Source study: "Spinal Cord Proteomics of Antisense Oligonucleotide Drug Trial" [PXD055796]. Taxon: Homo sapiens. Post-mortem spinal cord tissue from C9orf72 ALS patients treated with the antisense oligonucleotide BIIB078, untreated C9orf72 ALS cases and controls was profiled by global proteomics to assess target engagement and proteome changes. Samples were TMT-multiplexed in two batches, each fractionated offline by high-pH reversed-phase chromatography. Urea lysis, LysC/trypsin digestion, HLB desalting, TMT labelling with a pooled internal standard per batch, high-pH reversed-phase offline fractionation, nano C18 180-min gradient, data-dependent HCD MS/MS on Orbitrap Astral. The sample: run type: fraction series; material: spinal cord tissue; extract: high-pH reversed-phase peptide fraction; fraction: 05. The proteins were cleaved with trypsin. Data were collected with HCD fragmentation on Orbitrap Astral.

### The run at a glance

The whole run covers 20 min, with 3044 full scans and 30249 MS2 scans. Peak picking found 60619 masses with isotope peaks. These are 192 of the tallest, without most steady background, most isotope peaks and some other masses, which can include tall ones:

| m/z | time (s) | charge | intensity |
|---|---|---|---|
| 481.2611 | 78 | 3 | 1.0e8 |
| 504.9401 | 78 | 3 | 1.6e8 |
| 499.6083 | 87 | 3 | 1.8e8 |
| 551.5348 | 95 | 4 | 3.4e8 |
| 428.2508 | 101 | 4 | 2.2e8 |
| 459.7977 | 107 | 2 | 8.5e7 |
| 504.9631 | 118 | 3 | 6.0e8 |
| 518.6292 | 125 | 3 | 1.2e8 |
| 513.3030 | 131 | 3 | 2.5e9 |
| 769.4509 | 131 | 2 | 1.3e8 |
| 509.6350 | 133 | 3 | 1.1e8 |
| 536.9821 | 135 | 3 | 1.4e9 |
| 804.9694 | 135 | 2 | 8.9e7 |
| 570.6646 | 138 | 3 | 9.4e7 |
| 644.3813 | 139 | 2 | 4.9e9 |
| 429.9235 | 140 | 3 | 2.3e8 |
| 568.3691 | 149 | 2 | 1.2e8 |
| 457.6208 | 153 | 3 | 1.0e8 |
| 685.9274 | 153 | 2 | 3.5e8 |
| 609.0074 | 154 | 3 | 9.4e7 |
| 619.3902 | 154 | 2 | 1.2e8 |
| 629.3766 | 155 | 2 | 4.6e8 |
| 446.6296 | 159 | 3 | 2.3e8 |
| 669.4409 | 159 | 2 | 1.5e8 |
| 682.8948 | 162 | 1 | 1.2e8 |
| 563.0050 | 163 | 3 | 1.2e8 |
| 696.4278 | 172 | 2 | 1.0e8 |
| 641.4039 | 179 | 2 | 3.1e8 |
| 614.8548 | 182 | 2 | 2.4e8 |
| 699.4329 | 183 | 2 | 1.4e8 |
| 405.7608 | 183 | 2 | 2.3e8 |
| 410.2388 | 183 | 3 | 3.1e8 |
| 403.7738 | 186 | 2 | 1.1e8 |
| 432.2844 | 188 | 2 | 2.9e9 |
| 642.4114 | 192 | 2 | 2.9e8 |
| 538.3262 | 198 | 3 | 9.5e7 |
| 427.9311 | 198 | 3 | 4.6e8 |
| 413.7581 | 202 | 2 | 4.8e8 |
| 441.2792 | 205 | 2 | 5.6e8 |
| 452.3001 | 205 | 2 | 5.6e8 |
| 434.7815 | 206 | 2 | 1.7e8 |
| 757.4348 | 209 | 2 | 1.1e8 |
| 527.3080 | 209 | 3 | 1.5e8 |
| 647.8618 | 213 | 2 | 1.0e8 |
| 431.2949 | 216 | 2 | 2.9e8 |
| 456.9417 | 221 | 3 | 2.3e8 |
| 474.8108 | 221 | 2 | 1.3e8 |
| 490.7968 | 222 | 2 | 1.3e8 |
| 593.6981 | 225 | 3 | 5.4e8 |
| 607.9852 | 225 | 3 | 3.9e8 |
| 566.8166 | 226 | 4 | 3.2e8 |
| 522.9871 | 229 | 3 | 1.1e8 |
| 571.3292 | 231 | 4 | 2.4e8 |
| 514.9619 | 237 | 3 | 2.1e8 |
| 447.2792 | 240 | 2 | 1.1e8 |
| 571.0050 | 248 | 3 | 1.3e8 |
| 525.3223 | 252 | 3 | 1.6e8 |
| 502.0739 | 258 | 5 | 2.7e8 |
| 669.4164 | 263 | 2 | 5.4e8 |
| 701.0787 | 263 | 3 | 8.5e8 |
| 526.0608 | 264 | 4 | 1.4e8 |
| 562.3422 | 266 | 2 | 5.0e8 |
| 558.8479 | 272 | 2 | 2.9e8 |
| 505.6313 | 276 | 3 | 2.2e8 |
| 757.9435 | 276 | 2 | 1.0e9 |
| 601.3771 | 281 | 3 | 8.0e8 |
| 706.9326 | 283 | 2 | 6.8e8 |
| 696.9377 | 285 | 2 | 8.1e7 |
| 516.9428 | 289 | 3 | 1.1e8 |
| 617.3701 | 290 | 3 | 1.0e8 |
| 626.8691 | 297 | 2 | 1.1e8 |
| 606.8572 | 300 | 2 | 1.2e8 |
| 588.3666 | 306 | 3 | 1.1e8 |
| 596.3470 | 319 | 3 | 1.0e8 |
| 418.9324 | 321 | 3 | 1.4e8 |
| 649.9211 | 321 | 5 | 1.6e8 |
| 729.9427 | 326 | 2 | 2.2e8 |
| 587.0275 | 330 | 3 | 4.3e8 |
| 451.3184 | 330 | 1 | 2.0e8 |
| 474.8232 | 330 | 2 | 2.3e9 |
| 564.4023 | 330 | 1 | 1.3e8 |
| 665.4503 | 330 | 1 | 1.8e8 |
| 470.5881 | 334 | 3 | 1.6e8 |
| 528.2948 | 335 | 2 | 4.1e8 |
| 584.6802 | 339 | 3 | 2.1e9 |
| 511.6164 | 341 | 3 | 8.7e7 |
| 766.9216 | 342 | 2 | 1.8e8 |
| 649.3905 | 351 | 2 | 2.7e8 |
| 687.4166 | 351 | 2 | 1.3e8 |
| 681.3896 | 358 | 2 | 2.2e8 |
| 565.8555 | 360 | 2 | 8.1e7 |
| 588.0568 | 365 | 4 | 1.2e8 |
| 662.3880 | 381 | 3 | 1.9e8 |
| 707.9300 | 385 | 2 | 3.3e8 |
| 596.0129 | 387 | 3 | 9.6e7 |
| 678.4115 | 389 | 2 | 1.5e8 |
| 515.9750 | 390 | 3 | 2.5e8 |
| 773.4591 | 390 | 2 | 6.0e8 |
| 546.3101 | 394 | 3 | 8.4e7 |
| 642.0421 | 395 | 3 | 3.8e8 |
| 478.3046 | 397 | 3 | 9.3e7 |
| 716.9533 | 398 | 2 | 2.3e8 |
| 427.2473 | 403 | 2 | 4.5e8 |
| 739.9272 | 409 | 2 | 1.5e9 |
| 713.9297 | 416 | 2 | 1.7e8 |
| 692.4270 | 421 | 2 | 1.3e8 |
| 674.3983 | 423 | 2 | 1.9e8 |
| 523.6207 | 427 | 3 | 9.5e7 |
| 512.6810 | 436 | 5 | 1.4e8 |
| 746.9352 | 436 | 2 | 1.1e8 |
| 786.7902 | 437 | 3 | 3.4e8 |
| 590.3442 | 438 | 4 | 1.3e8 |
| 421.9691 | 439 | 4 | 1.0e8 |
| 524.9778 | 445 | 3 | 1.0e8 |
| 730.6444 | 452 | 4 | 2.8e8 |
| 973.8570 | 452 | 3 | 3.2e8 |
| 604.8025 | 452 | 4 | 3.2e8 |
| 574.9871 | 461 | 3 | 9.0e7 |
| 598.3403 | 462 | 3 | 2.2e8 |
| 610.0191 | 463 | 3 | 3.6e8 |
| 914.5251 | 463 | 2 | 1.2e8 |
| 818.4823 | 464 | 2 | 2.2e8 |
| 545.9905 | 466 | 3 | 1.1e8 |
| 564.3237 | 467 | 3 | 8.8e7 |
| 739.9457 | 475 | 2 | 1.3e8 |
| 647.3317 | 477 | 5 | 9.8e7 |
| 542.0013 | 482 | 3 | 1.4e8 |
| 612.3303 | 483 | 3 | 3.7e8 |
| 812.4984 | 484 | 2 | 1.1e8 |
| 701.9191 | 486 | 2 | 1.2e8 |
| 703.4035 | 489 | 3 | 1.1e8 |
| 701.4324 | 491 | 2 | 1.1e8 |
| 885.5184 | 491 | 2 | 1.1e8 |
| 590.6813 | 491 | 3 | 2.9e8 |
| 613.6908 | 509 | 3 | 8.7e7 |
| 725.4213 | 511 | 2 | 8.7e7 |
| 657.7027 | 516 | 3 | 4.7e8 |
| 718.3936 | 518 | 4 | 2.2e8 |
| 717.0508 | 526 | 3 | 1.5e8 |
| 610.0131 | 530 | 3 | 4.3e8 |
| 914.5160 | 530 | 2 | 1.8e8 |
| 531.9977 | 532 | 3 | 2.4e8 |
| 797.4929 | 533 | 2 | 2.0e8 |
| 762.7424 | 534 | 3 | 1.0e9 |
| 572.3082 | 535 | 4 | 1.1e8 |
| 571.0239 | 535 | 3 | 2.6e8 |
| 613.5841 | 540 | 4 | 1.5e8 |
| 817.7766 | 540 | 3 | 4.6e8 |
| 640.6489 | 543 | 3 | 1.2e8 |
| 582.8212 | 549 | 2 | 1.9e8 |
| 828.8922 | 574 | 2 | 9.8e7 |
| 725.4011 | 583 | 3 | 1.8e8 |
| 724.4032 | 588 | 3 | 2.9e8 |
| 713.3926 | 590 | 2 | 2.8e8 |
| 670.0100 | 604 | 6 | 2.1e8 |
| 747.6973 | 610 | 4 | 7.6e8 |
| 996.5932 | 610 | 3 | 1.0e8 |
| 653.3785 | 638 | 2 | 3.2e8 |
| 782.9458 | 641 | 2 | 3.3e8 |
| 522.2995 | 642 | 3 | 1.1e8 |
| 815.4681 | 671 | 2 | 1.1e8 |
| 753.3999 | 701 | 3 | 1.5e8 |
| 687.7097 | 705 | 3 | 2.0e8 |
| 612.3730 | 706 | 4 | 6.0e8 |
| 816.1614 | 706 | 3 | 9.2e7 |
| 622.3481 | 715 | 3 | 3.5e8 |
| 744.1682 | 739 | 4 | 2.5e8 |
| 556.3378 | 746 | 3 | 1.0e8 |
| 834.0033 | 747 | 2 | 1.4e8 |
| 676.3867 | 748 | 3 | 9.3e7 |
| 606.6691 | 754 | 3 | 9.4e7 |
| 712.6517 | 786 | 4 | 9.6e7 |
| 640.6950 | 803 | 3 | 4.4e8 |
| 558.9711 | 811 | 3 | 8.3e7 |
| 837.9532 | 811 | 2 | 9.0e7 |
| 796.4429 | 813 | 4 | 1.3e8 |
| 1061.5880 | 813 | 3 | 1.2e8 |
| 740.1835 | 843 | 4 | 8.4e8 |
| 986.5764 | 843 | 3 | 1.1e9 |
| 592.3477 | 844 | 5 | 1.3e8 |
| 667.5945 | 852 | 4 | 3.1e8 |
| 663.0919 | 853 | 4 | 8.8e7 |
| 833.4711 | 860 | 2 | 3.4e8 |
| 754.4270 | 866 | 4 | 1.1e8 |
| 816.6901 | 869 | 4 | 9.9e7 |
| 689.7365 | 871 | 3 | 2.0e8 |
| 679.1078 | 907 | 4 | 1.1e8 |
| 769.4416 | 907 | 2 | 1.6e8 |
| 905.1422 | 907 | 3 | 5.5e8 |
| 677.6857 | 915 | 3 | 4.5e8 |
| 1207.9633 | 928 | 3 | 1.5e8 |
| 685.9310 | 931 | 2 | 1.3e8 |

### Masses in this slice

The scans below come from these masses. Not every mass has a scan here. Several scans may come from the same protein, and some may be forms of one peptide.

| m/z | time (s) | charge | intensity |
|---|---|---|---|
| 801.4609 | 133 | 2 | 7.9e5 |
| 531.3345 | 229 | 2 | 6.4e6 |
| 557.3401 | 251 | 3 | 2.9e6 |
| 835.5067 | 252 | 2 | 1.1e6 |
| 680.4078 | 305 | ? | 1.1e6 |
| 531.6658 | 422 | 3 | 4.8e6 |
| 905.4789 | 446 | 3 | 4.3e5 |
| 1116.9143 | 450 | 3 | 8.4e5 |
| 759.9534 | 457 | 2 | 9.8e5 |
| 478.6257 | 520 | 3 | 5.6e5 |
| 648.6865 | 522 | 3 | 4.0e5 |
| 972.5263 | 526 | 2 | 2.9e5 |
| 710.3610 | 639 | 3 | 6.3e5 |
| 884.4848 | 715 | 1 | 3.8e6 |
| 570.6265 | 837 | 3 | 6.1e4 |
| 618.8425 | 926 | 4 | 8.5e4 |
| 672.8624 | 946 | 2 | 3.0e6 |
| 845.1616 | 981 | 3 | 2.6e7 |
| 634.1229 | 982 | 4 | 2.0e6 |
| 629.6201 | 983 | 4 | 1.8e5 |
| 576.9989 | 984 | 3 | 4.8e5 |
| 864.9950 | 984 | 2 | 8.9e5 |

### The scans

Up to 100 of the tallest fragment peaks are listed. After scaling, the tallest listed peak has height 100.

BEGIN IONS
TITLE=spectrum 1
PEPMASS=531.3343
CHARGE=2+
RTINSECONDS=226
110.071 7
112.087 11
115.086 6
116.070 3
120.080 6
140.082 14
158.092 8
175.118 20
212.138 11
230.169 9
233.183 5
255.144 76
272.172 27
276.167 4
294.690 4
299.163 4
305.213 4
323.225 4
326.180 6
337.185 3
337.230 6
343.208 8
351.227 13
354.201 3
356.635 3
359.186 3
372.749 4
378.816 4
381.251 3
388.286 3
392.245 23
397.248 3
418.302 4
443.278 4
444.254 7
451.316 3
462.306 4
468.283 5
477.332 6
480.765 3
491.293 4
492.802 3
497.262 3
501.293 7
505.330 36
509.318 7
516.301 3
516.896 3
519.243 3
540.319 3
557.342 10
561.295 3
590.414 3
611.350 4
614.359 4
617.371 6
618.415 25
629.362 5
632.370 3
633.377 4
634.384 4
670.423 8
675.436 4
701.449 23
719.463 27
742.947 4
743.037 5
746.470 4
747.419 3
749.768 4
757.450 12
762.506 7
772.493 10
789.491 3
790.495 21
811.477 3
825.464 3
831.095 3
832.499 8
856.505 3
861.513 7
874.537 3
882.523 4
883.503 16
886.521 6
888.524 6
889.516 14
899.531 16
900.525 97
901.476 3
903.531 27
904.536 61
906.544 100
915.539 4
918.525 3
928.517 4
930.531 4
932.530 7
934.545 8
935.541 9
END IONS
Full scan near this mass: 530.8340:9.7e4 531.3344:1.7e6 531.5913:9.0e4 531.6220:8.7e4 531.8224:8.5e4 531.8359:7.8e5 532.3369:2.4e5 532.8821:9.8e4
Peptide: (+304.21)-SLLTAPR, strong, 90%; else (+304.21)-SLITAPR, very weak, 10%
Leucine and isoleucine cannot be told apart here.
Source protein: Contactin-associated protein 1 (CNTNAP1, P78357) (or a close relative)
Assigned peaks for the first candidate:
Imm-R-NH3 112.087
y1-NH3 158.092
y1 175.118
y2-NH3 255.144
y2 272.172
intact tag 305.213
y3-NH3 326.180
y3 343.208
b1 392.245
y4 444.254
a2 477.332
b2 505.330
y5-NH3 540.319
y5 557.342
a3 590.414
b3 618.415
y6 670.423
b4-H2O 701.449
b4 719.463
a5 762.506
b5-H2O 772.493
b5 790.495

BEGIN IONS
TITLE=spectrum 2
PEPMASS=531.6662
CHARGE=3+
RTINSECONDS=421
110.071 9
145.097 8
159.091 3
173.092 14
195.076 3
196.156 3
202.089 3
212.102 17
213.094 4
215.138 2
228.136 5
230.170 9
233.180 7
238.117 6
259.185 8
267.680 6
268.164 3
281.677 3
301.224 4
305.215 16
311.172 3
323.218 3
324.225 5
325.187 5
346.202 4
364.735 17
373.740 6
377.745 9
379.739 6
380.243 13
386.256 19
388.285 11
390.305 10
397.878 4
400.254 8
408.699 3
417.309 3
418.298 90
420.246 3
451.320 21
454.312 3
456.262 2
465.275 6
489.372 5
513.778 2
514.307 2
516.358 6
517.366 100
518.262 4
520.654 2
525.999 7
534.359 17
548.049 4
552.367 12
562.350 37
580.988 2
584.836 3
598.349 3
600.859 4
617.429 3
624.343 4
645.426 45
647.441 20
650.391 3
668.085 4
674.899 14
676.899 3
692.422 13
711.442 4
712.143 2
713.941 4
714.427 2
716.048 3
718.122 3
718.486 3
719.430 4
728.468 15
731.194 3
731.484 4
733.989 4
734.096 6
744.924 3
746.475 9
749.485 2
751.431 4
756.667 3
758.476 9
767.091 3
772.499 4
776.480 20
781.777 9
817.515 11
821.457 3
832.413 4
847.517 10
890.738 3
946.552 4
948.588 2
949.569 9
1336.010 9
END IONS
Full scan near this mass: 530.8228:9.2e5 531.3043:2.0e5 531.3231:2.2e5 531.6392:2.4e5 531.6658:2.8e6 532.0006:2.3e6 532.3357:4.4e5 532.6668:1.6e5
Peptide: (+304.21)-LVQTAELT(-18.01)K(+304.21), strong, 90%
Source protein: Glia maturation factor beta (GMFB, P60983) (or a close relative)
Assigned peaks:
int TA-CO 145.097
int TA 173.092
int VQ 228.136
y2^2+ 267.680
intact tag 305.215
y3^2+ 324.225
y4-H2O^2+ 379.739
a1 390.305
b1 418.298
y1 451.320
a2 489.372
b2 517.366
p-NH3^3+ 525.999
y2 534.359
a3 617.429
b3 645.426
y3 647.441
b4-H2O 728.468
b4 746.475
y4-H2O 758.476
y4 776.480
b5 817.515
y5 847.517
b6 946.552

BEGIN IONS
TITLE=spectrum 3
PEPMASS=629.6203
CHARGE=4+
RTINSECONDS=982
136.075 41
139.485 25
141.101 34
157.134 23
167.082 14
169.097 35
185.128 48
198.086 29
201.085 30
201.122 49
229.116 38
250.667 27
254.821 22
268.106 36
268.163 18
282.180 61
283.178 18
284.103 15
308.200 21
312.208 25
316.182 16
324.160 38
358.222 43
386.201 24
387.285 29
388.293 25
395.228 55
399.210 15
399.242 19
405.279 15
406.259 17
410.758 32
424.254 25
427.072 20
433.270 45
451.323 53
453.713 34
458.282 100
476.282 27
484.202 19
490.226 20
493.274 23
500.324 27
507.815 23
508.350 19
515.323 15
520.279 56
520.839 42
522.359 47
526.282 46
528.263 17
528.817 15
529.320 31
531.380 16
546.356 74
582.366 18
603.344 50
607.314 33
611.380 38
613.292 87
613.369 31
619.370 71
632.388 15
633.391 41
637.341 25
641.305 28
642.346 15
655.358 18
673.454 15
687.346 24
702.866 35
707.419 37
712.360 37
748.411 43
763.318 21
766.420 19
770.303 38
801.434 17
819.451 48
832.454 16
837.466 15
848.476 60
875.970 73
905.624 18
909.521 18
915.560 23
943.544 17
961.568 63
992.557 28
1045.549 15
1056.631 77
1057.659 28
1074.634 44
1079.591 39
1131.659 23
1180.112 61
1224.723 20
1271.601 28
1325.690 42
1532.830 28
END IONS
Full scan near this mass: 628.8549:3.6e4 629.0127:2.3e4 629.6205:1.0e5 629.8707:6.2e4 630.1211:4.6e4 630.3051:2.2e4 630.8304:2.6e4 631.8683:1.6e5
Peptide: unassigned

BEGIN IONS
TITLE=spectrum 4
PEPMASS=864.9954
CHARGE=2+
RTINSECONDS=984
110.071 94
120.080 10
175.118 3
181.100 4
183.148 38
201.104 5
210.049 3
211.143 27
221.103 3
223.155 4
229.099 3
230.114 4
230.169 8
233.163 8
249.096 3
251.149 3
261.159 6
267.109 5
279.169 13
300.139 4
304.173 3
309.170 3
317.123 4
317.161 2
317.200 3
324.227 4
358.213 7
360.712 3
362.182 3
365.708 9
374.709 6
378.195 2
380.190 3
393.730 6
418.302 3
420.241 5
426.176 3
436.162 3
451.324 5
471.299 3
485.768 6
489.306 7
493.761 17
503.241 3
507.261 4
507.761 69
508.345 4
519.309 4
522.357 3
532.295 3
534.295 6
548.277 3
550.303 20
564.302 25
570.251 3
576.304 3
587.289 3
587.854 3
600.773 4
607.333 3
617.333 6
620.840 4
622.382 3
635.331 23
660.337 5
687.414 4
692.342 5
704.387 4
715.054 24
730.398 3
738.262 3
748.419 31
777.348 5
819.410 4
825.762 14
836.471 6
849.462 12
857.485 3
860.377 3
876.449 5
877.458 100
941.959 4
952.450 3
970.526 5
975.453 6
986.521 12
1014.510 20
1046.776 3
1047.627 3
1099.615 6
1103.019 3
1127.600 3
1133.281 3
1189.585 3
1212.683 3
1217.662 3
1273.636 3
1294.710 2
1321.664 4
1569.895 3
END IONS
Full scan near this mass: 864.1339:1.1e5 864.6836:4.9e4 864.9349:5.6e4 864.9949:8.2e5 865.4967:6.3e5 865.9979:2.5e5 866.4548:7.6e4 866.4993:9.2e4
Peptide: (+304.21)-DNTIEHLLPLFL, very strong, 99%
Source protein: Serine/threonine-protein phosphatase 2A 65 kDa regulatory subunit A alpha isoform (PPP2R1A, P30153)
Assigned peaks:
Imm-H 110.071
Imm-F 120.080
int LP-CO 183.148
int LP 211.143
int HL-CO 223.155
int EH-H2O 249.096
int HL 251.149
y2-H2O 261.159
int EH 267.109
y2 279.169
int LLP 324.227
int PLF 358.213
int IEH-H2O 362.182
int IEH 380.190
b1 420.241
y4-H2O 471.299
y4 489.306
b6^2+ 507.761
b7^2+ 564.302
a3 607.333
b8^2+ 620.840
b3 635.331
b4-H2O 730.398
b4 748.419
a5 849.462
b5 877.458
a6 986.521
b6 1014.510
b7 1127.600

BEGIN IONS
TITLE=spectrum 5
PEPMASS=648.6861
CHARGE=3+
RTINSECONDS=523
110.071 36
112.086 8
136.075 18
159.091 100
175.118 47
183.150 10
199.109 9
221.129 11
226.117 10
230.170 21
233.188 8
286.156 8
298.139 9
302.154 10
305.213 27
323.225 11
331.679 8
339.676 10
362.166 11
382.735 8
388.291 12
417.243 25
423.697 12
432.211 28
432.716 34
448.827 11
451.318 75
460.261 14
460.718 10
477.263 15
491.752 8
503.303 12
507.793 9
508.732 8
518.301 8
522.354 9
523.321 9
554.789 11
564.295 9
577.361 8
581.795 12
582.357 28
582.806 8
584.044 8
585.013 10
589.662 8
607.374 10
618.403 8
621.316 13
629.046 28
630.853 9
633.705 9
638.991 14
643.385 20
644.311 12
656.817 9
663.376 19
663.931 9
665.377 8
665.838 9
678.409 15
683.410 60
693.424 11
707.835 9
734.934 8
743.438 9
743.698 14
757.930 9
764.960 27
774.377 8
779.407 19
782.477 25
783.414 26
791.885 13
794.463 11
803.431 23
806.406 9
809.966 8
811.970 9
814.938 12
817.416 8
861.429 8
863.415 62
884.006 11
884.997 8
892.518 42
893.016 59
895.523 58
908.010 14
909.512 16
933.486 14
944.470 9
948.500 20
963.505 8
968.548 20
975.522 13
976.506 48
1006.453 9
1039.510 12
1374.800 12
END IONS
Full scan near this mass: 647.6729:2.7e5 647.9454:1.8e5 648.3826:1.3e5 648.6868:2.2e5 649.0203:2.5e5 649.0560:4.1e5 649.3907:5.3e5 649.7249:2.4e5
Peptide: (+304.21)-GDSGGQGLWVTMK(+304.21), very strong, 99%
Source protein: Dedicator of cytokinesis protein 2 (DOCK2, Q92608)
Assigned peaks:
Imm-W 159.091
intact tag 305.213
y4-H2O^2+ 382.735
y1 451.318
b2 477.263
b3 564.295
y2 582.357
b4 621.316
y3 683.410
y4 782.477
y12-NH3^2+ 783.414
b6 806.406
b7 863.415
y5 968.548
b8 976.506

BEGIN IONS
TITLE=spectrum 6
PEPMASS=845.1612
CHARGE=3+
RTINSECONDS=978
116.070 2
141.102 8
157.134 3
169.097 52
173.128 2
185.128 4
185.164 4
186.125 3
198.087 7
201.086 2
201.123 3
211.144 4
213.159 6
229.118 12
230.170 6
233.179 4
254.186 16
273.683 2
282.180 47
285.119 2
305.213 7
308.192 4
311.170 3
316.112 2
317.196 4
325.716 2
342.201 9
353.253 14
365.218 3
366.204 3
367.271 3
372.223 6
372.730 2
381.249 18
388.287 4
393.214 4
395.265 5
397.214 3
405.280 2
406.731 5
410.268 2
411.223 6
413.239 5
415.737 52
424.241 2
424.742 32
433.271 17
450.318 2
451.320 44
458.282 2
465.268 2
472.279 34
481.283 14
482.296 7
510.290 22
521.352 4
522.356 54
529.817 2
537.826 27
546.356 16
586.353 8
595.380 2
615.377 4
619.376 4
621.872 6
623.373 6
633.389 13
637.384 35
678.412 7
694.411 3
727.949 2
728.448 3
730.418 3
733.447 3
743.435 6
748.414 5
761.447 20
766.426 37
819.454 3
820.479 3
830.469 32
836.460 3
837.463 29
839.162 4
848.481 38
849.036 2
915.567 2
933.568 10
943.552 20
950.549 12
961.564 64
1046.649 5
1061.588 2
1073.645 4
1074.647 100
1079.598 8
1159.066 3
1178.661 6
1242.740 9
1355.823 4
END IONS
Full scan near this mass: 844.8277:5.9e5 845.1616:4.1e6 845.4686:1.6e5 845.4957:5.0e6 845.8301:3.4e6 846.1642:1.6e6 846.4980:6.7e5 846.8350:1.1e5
Peptide: (+304.21)-QLSQSLLPAIVELAEDAK(+304.21), very strong, 99%
Source protein: Serine/threonine-protein phosphatase 2A 65 kDa regulatory subunit A alpha isoform (PPP2R1A, P30153) (or a close relative)
Assigned peaks:
int PA-CO 141.102
int AI-CO 157.134
int PA 169.097
int LS-CO 173.128
int AI 185.128
int IV-CO 185.164
int AE 201.086
int LS 201.123
int LP 211.144
int IV 213.159
int VE 229.118
int LPA 282.180
intact tag 305.213
int AED 316.112
int IVE 342.201
int PAIV 381.249
int LLPA 395.265
a1 405.280
int AIVE 413.239
b1 433.271
y1 451.320
int PAIVE 510.290
y2 522.356
b2 546.356
b3-H2O 615.377
y3-H2O 619.376
int PAIVEL 623.373
b3 633.389
y3 637.384
y11^2+ 730.418
b4-H2O 743.435
y4-H2O 748.414
b4 761.447
y4 766.426
y5-H2O 819.454
b5-H2O 830.469
y5 837.463
p-H2O^3+ 839.162
b5 848.481
a6 933.568
b6-H2O 943.552
y6 950.549
b6 961.564
a7 1046.649
y7-H2O 1061.588
b7 1074.647
y7 1079.598
y8 1178.661
b9 1242.740
b10 1355.823

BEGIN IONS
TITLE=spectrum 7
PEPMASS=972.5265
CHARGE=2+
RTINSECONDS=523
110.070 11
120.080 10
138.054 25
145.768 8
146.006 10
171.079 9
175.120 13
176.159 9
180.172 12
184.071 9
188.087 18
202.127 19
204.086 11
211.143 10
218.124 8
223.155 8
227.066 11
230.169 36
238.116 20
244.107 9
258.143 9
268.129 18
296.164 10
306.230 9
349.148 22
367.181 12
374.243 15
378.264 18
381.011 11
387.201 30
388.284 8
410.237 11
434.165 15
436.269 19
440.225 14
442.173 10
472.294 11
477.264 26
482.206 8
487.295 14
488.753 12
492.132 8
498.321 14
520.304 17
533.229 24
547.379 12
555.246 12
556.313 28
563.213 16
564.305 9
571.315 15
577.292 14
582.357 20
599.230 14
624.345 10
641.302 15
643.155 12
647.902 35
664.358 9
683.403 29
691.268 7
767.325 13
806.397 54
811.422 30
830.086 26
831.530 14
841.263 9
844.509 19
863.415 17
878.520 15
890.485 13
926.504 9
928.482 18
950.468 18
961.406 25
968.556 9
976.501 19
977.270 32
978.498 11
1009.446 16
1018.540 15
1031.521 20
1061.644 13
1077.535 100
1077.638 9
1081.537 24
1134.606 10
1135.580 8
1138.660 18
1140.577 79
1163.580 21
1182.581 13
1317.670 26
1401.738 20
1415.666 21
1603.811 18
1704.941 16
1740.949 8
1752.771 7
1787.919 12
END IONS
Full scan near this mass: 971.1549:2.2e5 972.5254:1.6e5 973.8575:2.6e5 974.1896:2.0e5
The same neutral mass as scan 5, in a different charge state and at about the same time. The peaks in common include that scan's b2, b6, b7, b8, y2, y3 and y5.
Peptide: (+304.21)-GDSGGQGLWVTMK(+304.21), strong, 90%
Source protein: Dedicator of cytokinesis protein 2 (DOCK2, Q92608)
Assigned peaks:
b2 477.264
y2 582.357
y3 683.403
b6 806.397
b7 863.415
y5 968.556
b8 976.501
y7 1138.660

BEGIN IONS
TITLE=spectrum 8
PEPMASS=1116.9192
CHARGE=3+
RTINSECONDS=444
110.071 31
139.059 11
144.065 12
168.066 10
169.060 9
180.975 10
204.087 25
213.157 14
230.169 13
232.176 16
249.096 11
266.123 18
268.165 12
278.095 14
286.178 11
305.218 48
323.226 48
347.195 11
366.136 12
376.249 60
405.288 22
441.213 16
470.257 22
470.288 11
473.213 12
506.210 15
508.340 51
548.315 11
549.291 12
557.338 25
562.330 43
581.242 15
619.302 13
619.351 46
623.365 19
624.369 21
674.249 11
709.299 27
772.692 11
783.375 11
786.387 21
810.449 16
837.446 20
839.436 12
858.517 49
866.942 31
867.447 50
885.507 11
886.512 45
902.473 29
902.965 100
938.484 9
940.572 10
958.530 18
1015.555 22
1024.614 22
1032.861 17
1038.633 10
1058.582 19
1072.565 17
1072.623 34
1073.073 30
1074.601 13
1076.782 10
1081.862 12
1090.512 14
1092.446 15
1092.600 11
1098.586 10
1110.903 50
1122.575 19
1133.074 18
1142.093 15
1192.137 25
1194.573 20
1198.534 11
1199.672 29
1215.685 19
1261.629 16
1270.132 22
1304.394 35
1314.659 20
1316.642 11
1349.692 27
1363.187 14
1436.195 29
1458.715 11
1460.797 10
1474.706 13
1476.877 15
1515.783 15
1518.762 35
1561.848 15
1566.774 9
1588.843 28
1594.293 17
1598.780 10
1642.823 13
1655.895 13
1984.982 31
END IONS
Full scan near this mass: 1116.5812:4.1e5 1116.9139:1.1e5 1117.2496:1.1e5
Peptide: no confident match

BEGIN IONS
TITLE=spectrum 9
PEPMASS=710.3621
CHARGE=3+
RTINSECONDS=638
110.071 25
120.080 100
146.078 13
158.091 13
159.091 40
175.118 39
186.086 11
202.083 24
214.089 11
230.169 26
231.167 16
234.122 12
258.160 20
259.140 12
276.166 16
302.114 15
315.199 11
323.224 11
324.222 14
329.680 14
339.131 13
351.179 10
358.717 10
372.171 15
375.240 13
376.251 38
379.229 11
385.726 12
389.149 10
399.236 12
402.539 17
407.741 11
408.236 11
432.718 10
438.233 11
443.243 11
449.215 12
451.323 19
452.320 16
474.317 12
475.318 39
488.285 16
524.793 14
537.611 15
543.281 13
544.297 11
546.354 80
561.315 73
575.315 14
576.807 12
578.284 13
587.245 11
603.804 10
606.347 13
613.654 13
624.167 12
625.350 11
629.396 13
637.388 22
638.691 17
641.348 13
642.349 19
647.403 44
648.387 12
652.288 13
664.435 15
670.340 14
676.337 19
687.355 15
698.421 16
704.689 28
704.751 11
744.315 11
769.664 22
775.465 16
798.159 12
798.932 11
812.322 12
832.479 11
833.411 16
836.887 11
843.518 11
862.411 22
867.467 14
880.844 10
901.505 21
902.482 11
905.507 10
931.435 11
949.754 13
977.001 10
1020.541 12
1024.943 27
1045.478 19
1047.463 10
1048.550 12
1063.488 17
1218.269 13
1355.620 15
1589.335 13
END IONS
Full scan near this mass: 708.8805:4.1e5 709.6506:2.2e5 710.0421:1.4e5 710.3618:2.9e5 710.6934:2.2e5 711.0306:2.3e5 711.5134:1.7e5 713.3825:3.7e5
Peptide: (+304.21)-AVATQGSFNSWDWVTR, very strong, 99%
Source protein: Contactin-associated protein 1 (CNTNAP1, P78357)
Assigned peaks:
Imm-F 120.080
y1-NH3 158.091
Imm-W 159.091
y1 175.118
int QG 186.086
int NS 202.083
y2-H2O 258.160
y2-NH3 259.140
y2 276.166
int WD 302.114
y3 375.240
b1 376.251
b2 475.318
y4-NH3 544.297
b3 546.354
y4 561.315
b4-H2O 629.396
b4 647.403
y5 676.337
p-NH3^3+ 704.689
b5 775.465
b6 832.479
y6 862.411
b7-H2O 901.505
b7-NH3 902.482
y7-H2O 931.435
y8-H2O 1045.478
y8 1063.488

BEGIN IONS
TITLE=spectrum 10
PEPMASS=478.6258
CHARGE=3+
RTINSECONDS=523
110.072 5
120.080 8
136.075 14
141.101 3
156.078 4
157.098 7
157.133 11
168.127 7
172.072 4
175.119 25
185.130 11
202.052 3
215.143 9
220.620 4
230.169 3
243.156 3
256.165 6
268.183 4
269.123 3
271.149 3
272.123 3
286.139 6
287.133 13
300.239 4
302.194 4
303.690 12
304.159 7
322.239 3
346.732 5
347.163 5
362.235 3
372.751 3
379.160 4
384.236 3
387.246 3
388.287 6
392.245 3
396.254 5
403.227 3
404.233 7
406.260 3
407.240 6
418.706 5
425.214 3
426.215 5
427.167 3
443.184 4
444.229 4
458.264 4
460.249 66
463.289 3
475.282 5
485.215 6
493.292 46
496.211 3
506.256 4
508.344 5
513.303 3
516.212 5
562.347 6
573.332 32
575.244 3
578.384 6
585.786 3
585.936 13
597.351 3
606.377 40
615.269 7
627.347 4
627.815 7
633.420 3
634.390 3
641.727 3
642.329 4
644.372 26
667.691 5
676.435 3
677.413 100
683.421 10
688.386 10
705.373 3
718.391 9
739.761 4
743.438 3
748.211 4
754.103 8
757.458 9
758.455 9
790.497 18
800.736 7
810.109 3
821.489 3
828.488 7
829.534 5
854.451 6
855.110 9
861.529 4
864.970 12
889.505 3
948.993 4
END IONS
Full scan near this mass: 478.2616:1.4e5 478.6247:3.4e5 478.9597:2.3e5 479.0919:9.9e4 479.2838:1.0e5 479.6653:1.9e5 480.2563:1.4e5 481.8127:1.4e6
Peptide: (+304.21)-STIALALGVER, very strong, 99%
Source protein: Serine/threonine-protein phosphatase 2A 65 kDa regulatory subunit A alpha isoform (PPP2R1A, P30153) (or a close relative)
Assigned peaks:
int GV 157.098
int IA-CO 157.133
y1 175.119
int IA 185.130
int ALA 256.165
int GVE 286.139
y2-NH3 287.133
y2 304.159
b1 392.245
y3 403.227
y4 460.249
b2-H2O 475.282
b2 493.292
y10-NH3^2+ 513.303
y5 573.332
a3 578.384
b3 606.377
y6-NH3 627.347
y6 644.372
b4 677.413
y7 757.458
b5 790.497
y8 828.488
b6 861.529

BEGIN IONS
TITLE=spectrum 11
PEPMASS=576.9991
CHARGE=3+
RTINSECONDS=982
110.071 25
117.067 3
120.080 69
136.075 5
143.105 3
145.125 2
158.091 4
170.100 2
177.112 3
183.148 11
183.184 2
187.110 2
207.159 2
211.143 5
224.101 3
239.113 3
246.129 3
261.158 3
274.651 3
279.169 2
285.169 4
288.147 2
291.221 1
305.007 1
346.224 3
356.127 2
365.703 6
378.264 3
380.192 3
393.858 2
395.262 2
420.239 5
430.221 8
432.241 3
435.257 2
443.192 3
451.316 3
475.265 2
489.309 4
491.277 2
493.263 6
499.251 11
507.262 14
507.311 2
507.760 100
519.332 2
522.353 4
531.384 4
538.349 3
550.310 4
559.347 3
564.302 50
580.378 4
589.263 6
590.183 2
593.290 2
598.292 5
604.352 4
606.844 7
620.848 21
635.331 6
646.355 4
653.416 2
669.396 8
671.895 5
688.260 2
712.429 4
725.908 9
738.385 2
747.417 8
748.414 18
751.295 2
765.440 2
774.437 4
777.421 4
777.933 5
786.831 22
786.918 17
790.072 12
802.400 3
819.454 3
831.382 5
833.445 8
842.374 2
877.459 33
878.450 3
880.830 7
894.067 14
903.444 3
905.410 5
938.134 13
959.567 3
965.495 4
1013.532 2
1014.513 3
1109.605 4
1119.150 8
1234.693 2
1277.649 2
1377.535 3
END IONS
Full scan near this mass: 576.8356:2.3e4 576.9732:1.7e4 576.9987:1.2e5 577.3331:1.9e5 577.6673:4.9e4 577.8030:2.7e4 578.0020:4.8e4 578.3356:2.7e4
Same neutral mass as scan 4, at another charge and at about the same time. Shared peaks include that scan's b4, b5, b6, b6^2+, b7^2+, b8^2+, y2 and y4.
Peptide: (+304.21)-DNTIEHLLPLFL, very strong, 99%
Source protein: Serine/threonine-protein phosphatase 2A 65 kDa regulatory subunit A alpha isoform (PPP2R1A, P30153)
Assigned peaks:
Imm-H 110.071
Imm-F 120.080
int LP-CO 183.148
int LP 211.143
y2-H2O 261.158
y2 279.169
int IEH 380.192
b1 420.239
y4 489.309
b6-NH3^2+ 499.251
b6^2+ 507.760
b7^2+ 564.302
b8^2+ 620.848
b3 635.331
b10^2+ 725.908
b4 748.414
b5 877.459
b6 1014.513

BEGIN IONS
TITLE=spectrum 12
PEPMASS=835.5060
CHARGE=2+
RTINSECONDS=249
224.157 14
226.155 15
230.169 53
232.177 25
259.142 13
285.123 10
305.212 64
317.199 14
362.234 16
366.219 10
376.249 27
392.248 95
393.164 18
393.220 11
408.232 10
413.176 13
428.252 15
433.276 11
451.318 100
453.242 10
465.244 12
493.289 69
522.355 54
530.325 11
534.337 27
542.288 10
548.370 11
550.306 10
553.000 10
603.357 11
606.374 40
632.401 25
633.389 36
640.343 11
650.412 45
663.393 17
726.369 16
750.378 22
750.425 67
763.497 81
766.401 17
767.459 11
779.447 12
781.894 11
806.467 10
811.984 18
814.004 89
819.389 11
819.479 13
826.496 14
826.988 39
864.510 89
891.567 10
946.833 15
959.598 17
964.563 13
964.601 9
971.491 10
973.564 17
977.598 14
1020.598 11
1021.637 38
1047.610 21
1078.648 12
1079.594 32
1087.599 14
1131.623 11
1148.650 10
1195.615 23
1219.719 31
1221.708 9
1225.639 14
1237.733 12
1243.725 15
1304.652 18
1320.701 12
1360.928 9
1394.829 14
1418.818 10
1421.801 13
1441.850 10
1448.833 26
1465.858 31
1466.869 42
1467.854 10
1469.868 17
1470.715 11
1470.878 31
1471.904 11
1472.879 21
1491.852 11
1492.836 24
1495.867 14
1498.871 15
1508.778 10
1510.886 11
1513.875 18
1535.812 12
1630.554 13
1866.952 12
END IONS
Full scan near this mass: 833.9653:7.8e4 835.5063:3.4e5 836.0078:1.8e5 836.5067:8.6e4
Peptide: (+304.21)-STIGSR(+0.98)LQAK(+304.21), strong, 90%
Source protein: Auxilin (DNAJC6, O75061)
Assigned peaks:
intact tag 305.212
b1 392.248
y1 451.318
b2 493.289
y2 522.355
b3 606.374
y3-H2O 632.401
y3-NH3 633.389
y3 650.412
b4 663.393
b5 750.425
y4 763.497
p-H2O^2+ 826.496
p-NH3^2+ 826.988
b7 1020.598
y7-NH3 1047.610
b8-NH3 1131.623
b8 1148.650

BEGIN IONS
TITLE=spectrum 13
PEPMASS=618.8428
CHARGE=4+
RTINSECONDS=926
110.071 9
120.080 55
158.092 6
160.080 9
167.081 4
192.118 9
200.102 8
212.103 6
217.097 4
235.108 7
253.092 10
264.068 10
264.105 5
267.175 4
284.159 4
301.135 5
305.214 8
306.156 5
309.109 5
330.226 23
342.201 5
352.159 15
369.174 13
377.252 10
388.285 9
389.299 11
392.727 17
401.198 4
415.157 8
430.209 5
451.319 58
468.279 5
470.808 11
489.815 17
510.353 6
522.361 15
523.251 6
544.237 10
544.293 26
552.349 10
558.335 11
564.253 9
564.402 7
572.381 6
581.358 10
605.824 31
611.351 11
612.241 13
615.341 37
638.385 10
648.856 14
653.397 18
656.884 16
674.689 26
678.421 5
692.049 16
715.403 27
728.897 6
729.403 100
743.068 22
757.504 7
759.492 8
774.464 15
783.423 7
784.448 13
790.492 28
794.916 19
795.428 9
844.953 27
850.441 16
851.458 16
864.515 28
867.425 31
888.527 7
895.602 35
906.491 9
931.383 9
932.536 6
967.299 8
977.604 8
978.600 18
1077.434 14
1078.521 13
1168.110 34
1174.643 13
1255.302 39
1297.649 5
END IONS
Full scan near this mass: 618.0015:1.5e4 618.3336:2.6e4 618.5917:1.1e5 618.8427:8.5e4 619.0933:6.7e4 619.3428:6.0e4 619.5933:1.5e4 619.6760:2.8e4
Peptide: (+304.21)-YIPSVLHDVEMVFDAK(+304.21) selected as M+1, very strong, 99%
Source protein: Dedicator of cytokinesis protein 2 (DOCK2, Q92608)
Assigned peaks:
Imm-H 110.071
Imm-F 120.080
int PSV 284.159
intact tag 305.214
int HDV 352.159
y4^2+ 392.727
y1 451.319
b1 468.279
y2 522.361
b2 581.358
b8^2+ 615.341
b3 678.421
b10^2+ 729.403
y4 784.448
b11^2+ 794.916
y11-H2O^2+ 795.428
y12-H2O^2+ 844.953
b5 864.515
b6 977.604
b6 iso1 978.600

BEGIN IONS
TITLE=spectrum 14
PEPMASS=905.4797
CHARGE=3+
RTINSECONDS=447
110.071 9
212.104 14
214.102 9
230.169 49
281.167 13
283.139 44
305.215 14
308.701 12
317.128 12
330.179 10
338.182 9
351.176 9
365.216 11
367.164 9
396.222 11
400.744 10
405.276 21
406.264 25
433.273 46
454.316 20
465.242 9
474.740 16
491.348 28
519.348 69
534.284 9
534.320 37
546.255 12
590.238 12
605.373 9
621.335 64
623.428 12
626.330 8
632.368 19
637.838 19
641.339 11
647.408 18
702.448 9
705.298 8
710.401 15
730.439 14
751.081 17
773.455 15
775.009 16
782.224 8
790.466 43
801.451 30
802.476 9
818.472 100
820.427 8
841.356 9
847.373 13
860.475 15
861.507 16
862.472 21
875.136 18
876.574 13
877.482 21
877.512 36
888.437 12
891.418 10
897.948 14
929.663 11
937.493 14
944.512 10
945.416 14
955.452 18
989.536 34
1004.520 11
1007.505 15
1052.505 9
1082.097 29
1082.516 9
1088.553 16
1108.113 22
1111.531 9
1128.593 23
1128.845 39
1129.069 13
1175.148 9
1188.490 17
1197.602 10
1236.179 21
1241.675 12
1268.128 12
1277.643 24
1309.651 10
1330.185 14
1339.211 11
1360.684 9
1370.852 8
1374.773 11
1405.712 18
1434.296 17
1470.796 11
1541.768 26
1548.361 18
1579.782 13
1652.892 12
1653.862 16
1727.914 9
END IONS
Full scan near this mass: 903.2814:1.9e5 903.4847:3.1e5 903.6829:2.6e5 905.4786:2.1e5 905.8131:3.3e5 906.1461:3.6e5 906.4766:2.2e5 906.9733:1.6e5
Peptide: (+304.21)-TLPNAIC(+57.02)VGAGDK(+304.21)PMNEYR, strong, 90%
Source protein: Dedicator of cytokinesis protein 2 (DOCK2, Q92608)
Assigned peaks:
intact tag 305.215
y2 338.182
b1 406.264
a2 491.348
b2 519.348
y7^2+ 621.335
a4 702.448
b4 730.439
y7 1241.675
y11 1541.768

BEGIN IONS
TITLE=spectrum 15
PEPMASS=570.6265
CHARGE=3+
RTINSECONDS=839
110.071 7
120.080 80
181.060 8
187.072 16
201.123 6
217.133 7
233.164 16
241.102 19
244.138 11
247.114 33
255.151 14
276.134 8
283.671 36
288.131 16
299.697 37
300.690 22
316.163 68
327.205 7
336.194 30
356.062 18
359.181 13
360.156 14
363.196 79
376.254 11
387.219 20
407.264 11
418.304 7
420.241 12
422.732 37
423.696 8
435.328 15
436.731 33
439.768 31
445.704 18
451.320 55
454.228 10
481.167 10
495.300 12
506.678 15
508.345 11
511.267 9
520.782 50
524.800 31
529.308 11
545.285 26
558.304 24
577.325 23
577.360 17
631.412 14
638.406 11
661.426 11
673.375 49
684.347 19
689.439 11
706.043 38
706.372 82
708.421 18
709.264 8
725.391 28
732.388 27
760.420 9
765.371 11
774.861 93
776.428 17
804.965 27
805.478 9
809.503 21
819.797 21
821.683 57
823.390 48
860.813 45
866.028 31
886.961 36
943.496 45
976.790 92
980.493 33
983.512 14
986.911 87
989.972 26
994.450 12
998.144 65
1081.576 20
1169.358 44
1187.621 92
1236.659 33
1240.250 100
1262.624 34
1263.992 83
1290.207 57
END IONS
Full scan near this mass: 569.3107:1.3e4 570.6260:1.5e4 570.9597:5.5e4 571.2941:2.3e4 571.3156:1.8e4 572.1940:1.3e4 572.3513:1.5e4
Peptide: (+304.21)-DHPAFAPLYFPM, very strong, 99%
Source protein: Heme oxygenase 2 (HMOX2, P30519)
Assigned peaks:
Imm-H 110.071
Imm-F 120.080
y2 247.114
b4^2+ 363.196
b1 420.241
b5^2+ 436.731
b7^2+ 520.782
a2 529.308
b8^2+ 577.325
b4 725.391
b10^2+ 732.388
b6 943.496

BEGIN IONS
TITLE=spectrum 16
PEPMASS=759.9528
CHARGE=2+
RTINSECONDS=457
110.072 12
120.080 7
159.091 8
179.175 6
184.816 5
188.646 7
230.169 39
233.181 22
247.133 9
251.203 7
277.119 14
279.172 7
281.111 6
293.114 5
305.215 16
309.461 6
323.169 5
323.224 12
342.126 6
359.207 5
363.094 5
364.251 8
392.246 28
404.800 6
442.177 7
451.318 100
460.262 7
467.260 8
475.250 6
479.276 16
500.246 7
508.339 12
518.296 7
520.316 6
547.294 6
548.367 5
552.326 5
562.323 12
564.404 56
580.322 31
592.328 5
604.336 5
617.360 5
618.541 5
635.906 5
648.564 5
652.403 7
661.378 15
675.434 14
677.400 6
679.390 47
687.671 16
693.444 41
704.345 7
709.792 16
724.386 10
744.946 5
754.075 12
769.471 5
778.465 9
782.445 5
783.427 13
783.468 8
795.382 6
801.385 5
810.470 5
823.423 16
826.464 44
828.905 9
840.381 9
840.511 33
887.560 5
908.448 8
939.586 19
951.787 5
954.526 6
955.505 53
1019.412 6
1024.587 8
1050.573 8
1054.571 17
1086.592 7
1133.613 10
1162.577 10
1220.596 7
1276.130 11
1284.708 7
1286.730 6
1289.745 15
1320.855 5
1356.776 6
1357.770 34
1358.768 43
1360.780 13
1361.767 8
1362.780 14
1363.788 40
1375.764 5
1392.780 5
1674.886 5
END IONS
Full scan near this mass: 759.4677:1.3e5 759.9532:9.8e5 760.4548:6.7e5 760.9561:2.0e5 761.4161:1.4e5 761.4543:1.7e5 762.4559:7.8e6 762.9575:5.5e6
Peptide: (+304.21)-SSTVFELK(+304.21), very strong, 99%
Source protein: Elongin-B (ELOB, Q15370)
Assigned peaks:
Imm-F 120.080
int FE 277.119
intact tag 305.215
a1 364.251
b1 392.246
y1 451.318
b2 479.276
a3 552.326
b3-H2O 562.323
y2 564.404
b3 580.322
b4-H2O 661.378
y3-H2O 675.434
b4 679.390
y3 693.444
b5 826.464
y4 840.511
y5 939.586
b6 955.505
b7-H2O 1050.573

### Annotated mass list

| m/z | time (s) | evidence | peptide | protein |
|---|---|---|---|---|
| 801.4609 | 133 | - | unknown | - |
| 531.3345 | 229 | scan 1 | (+304.21)-SLLTAPR | CNTNAP1 (or a close relative) |
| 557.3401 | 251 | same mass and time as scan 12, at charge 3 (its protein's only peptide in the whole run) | (+304.21)-STIGSR(+0.98)LQAK(+304.21) | DNAJC6 (rests on one peptide) |
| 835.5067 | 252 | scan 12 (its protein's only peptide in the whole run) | (+304.21)-STIGSR(+0.98)LQAK(+304.21) | DNAJC6 (rests on one peptide) |
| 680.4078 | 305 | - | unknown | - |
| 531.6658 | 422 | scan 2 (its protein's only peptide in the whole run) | (+304.21)-LVQTAELT(-18.01)K(+304.21) | GMFB (or a close relative) (rests on one peptide) |
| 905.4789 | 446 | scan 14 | (+304.21)-TLPNAIC(+57.02)VGAGDK(+304.21)PMNEYR | DOCK2 |
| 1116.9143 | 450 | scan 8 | unknown | - |
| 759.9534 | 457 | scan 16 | (+304.21)-SSTVFELK(+304.21) | ELOB |
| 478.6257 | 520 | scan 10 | (+304.21)-STIALALGVER | PPP2R1A (or a close relative) |
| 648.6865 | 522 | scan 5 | (+304.21)-GDSGGQGLWVTMK(+304.21) | DOCK2 |
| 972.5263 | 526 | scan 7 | (+304.21)-GDSGGQGLWVTMK(+304.21) | DOCK2 |
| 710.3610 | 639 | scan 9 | (+304.21)-AVATQGSFNSWDWVTR | CNTNAP1 |
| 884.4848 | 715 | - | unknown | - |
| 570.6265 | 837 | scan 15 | (+304.21)-DHPAFAPLYFPM | HMOX2 |
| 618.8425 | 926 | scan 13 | (+304.21)-YIPSVLHDVEMVFDAK(+304.21) selected as M+1 | DOCK2 |
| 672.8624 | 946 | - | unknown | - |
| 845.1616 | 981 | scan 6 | (+304.21)-QLSQSLLPAIVELAEDAK(+304.21) | PPP2R1A (or a close relative) |
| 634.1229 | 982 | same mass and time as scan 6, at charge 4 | (+304.21)-QLSQSLLPAIVELAEDAK(+304.21) | PPP2R1A (or a close relative) |
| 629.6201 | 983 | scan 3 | unknown | - |
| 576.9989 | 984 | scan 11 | (+304.21)-DNTIEHLLPLFL | PPP2R1A |
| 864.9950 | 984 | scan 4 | (+304.21)-DNTIEHLLPLFL | PPP2R1A |

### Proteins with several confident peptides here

- Scans 1 and 9: 2 peptides of Contactin-associated protein 1 (CNTNAP1, P78357). These scans cover residues 45-51 and 84-99 of its 1384 residues. 1 of the peptides could also come from a close relative.
- Scans 4, 6, 10 and 11: 3 peptides of Serine/threonine-protein phosphatase 2A 65 kDa regulatory subunit A alpha isoform (PPP2R1A, P30153). These scans cover residues 36-46, 359-370 and 399-416 of its 589 residues. 2 of the peptides could also come from a close relative.
- Scans 5, 7, 13 and 14: 3 peptides of Dedicator of cytokinesis protein 2 (DOCK2, Q92608). These scans cover residues 372-384, 459-477 and 798-813 of its 1830 residues.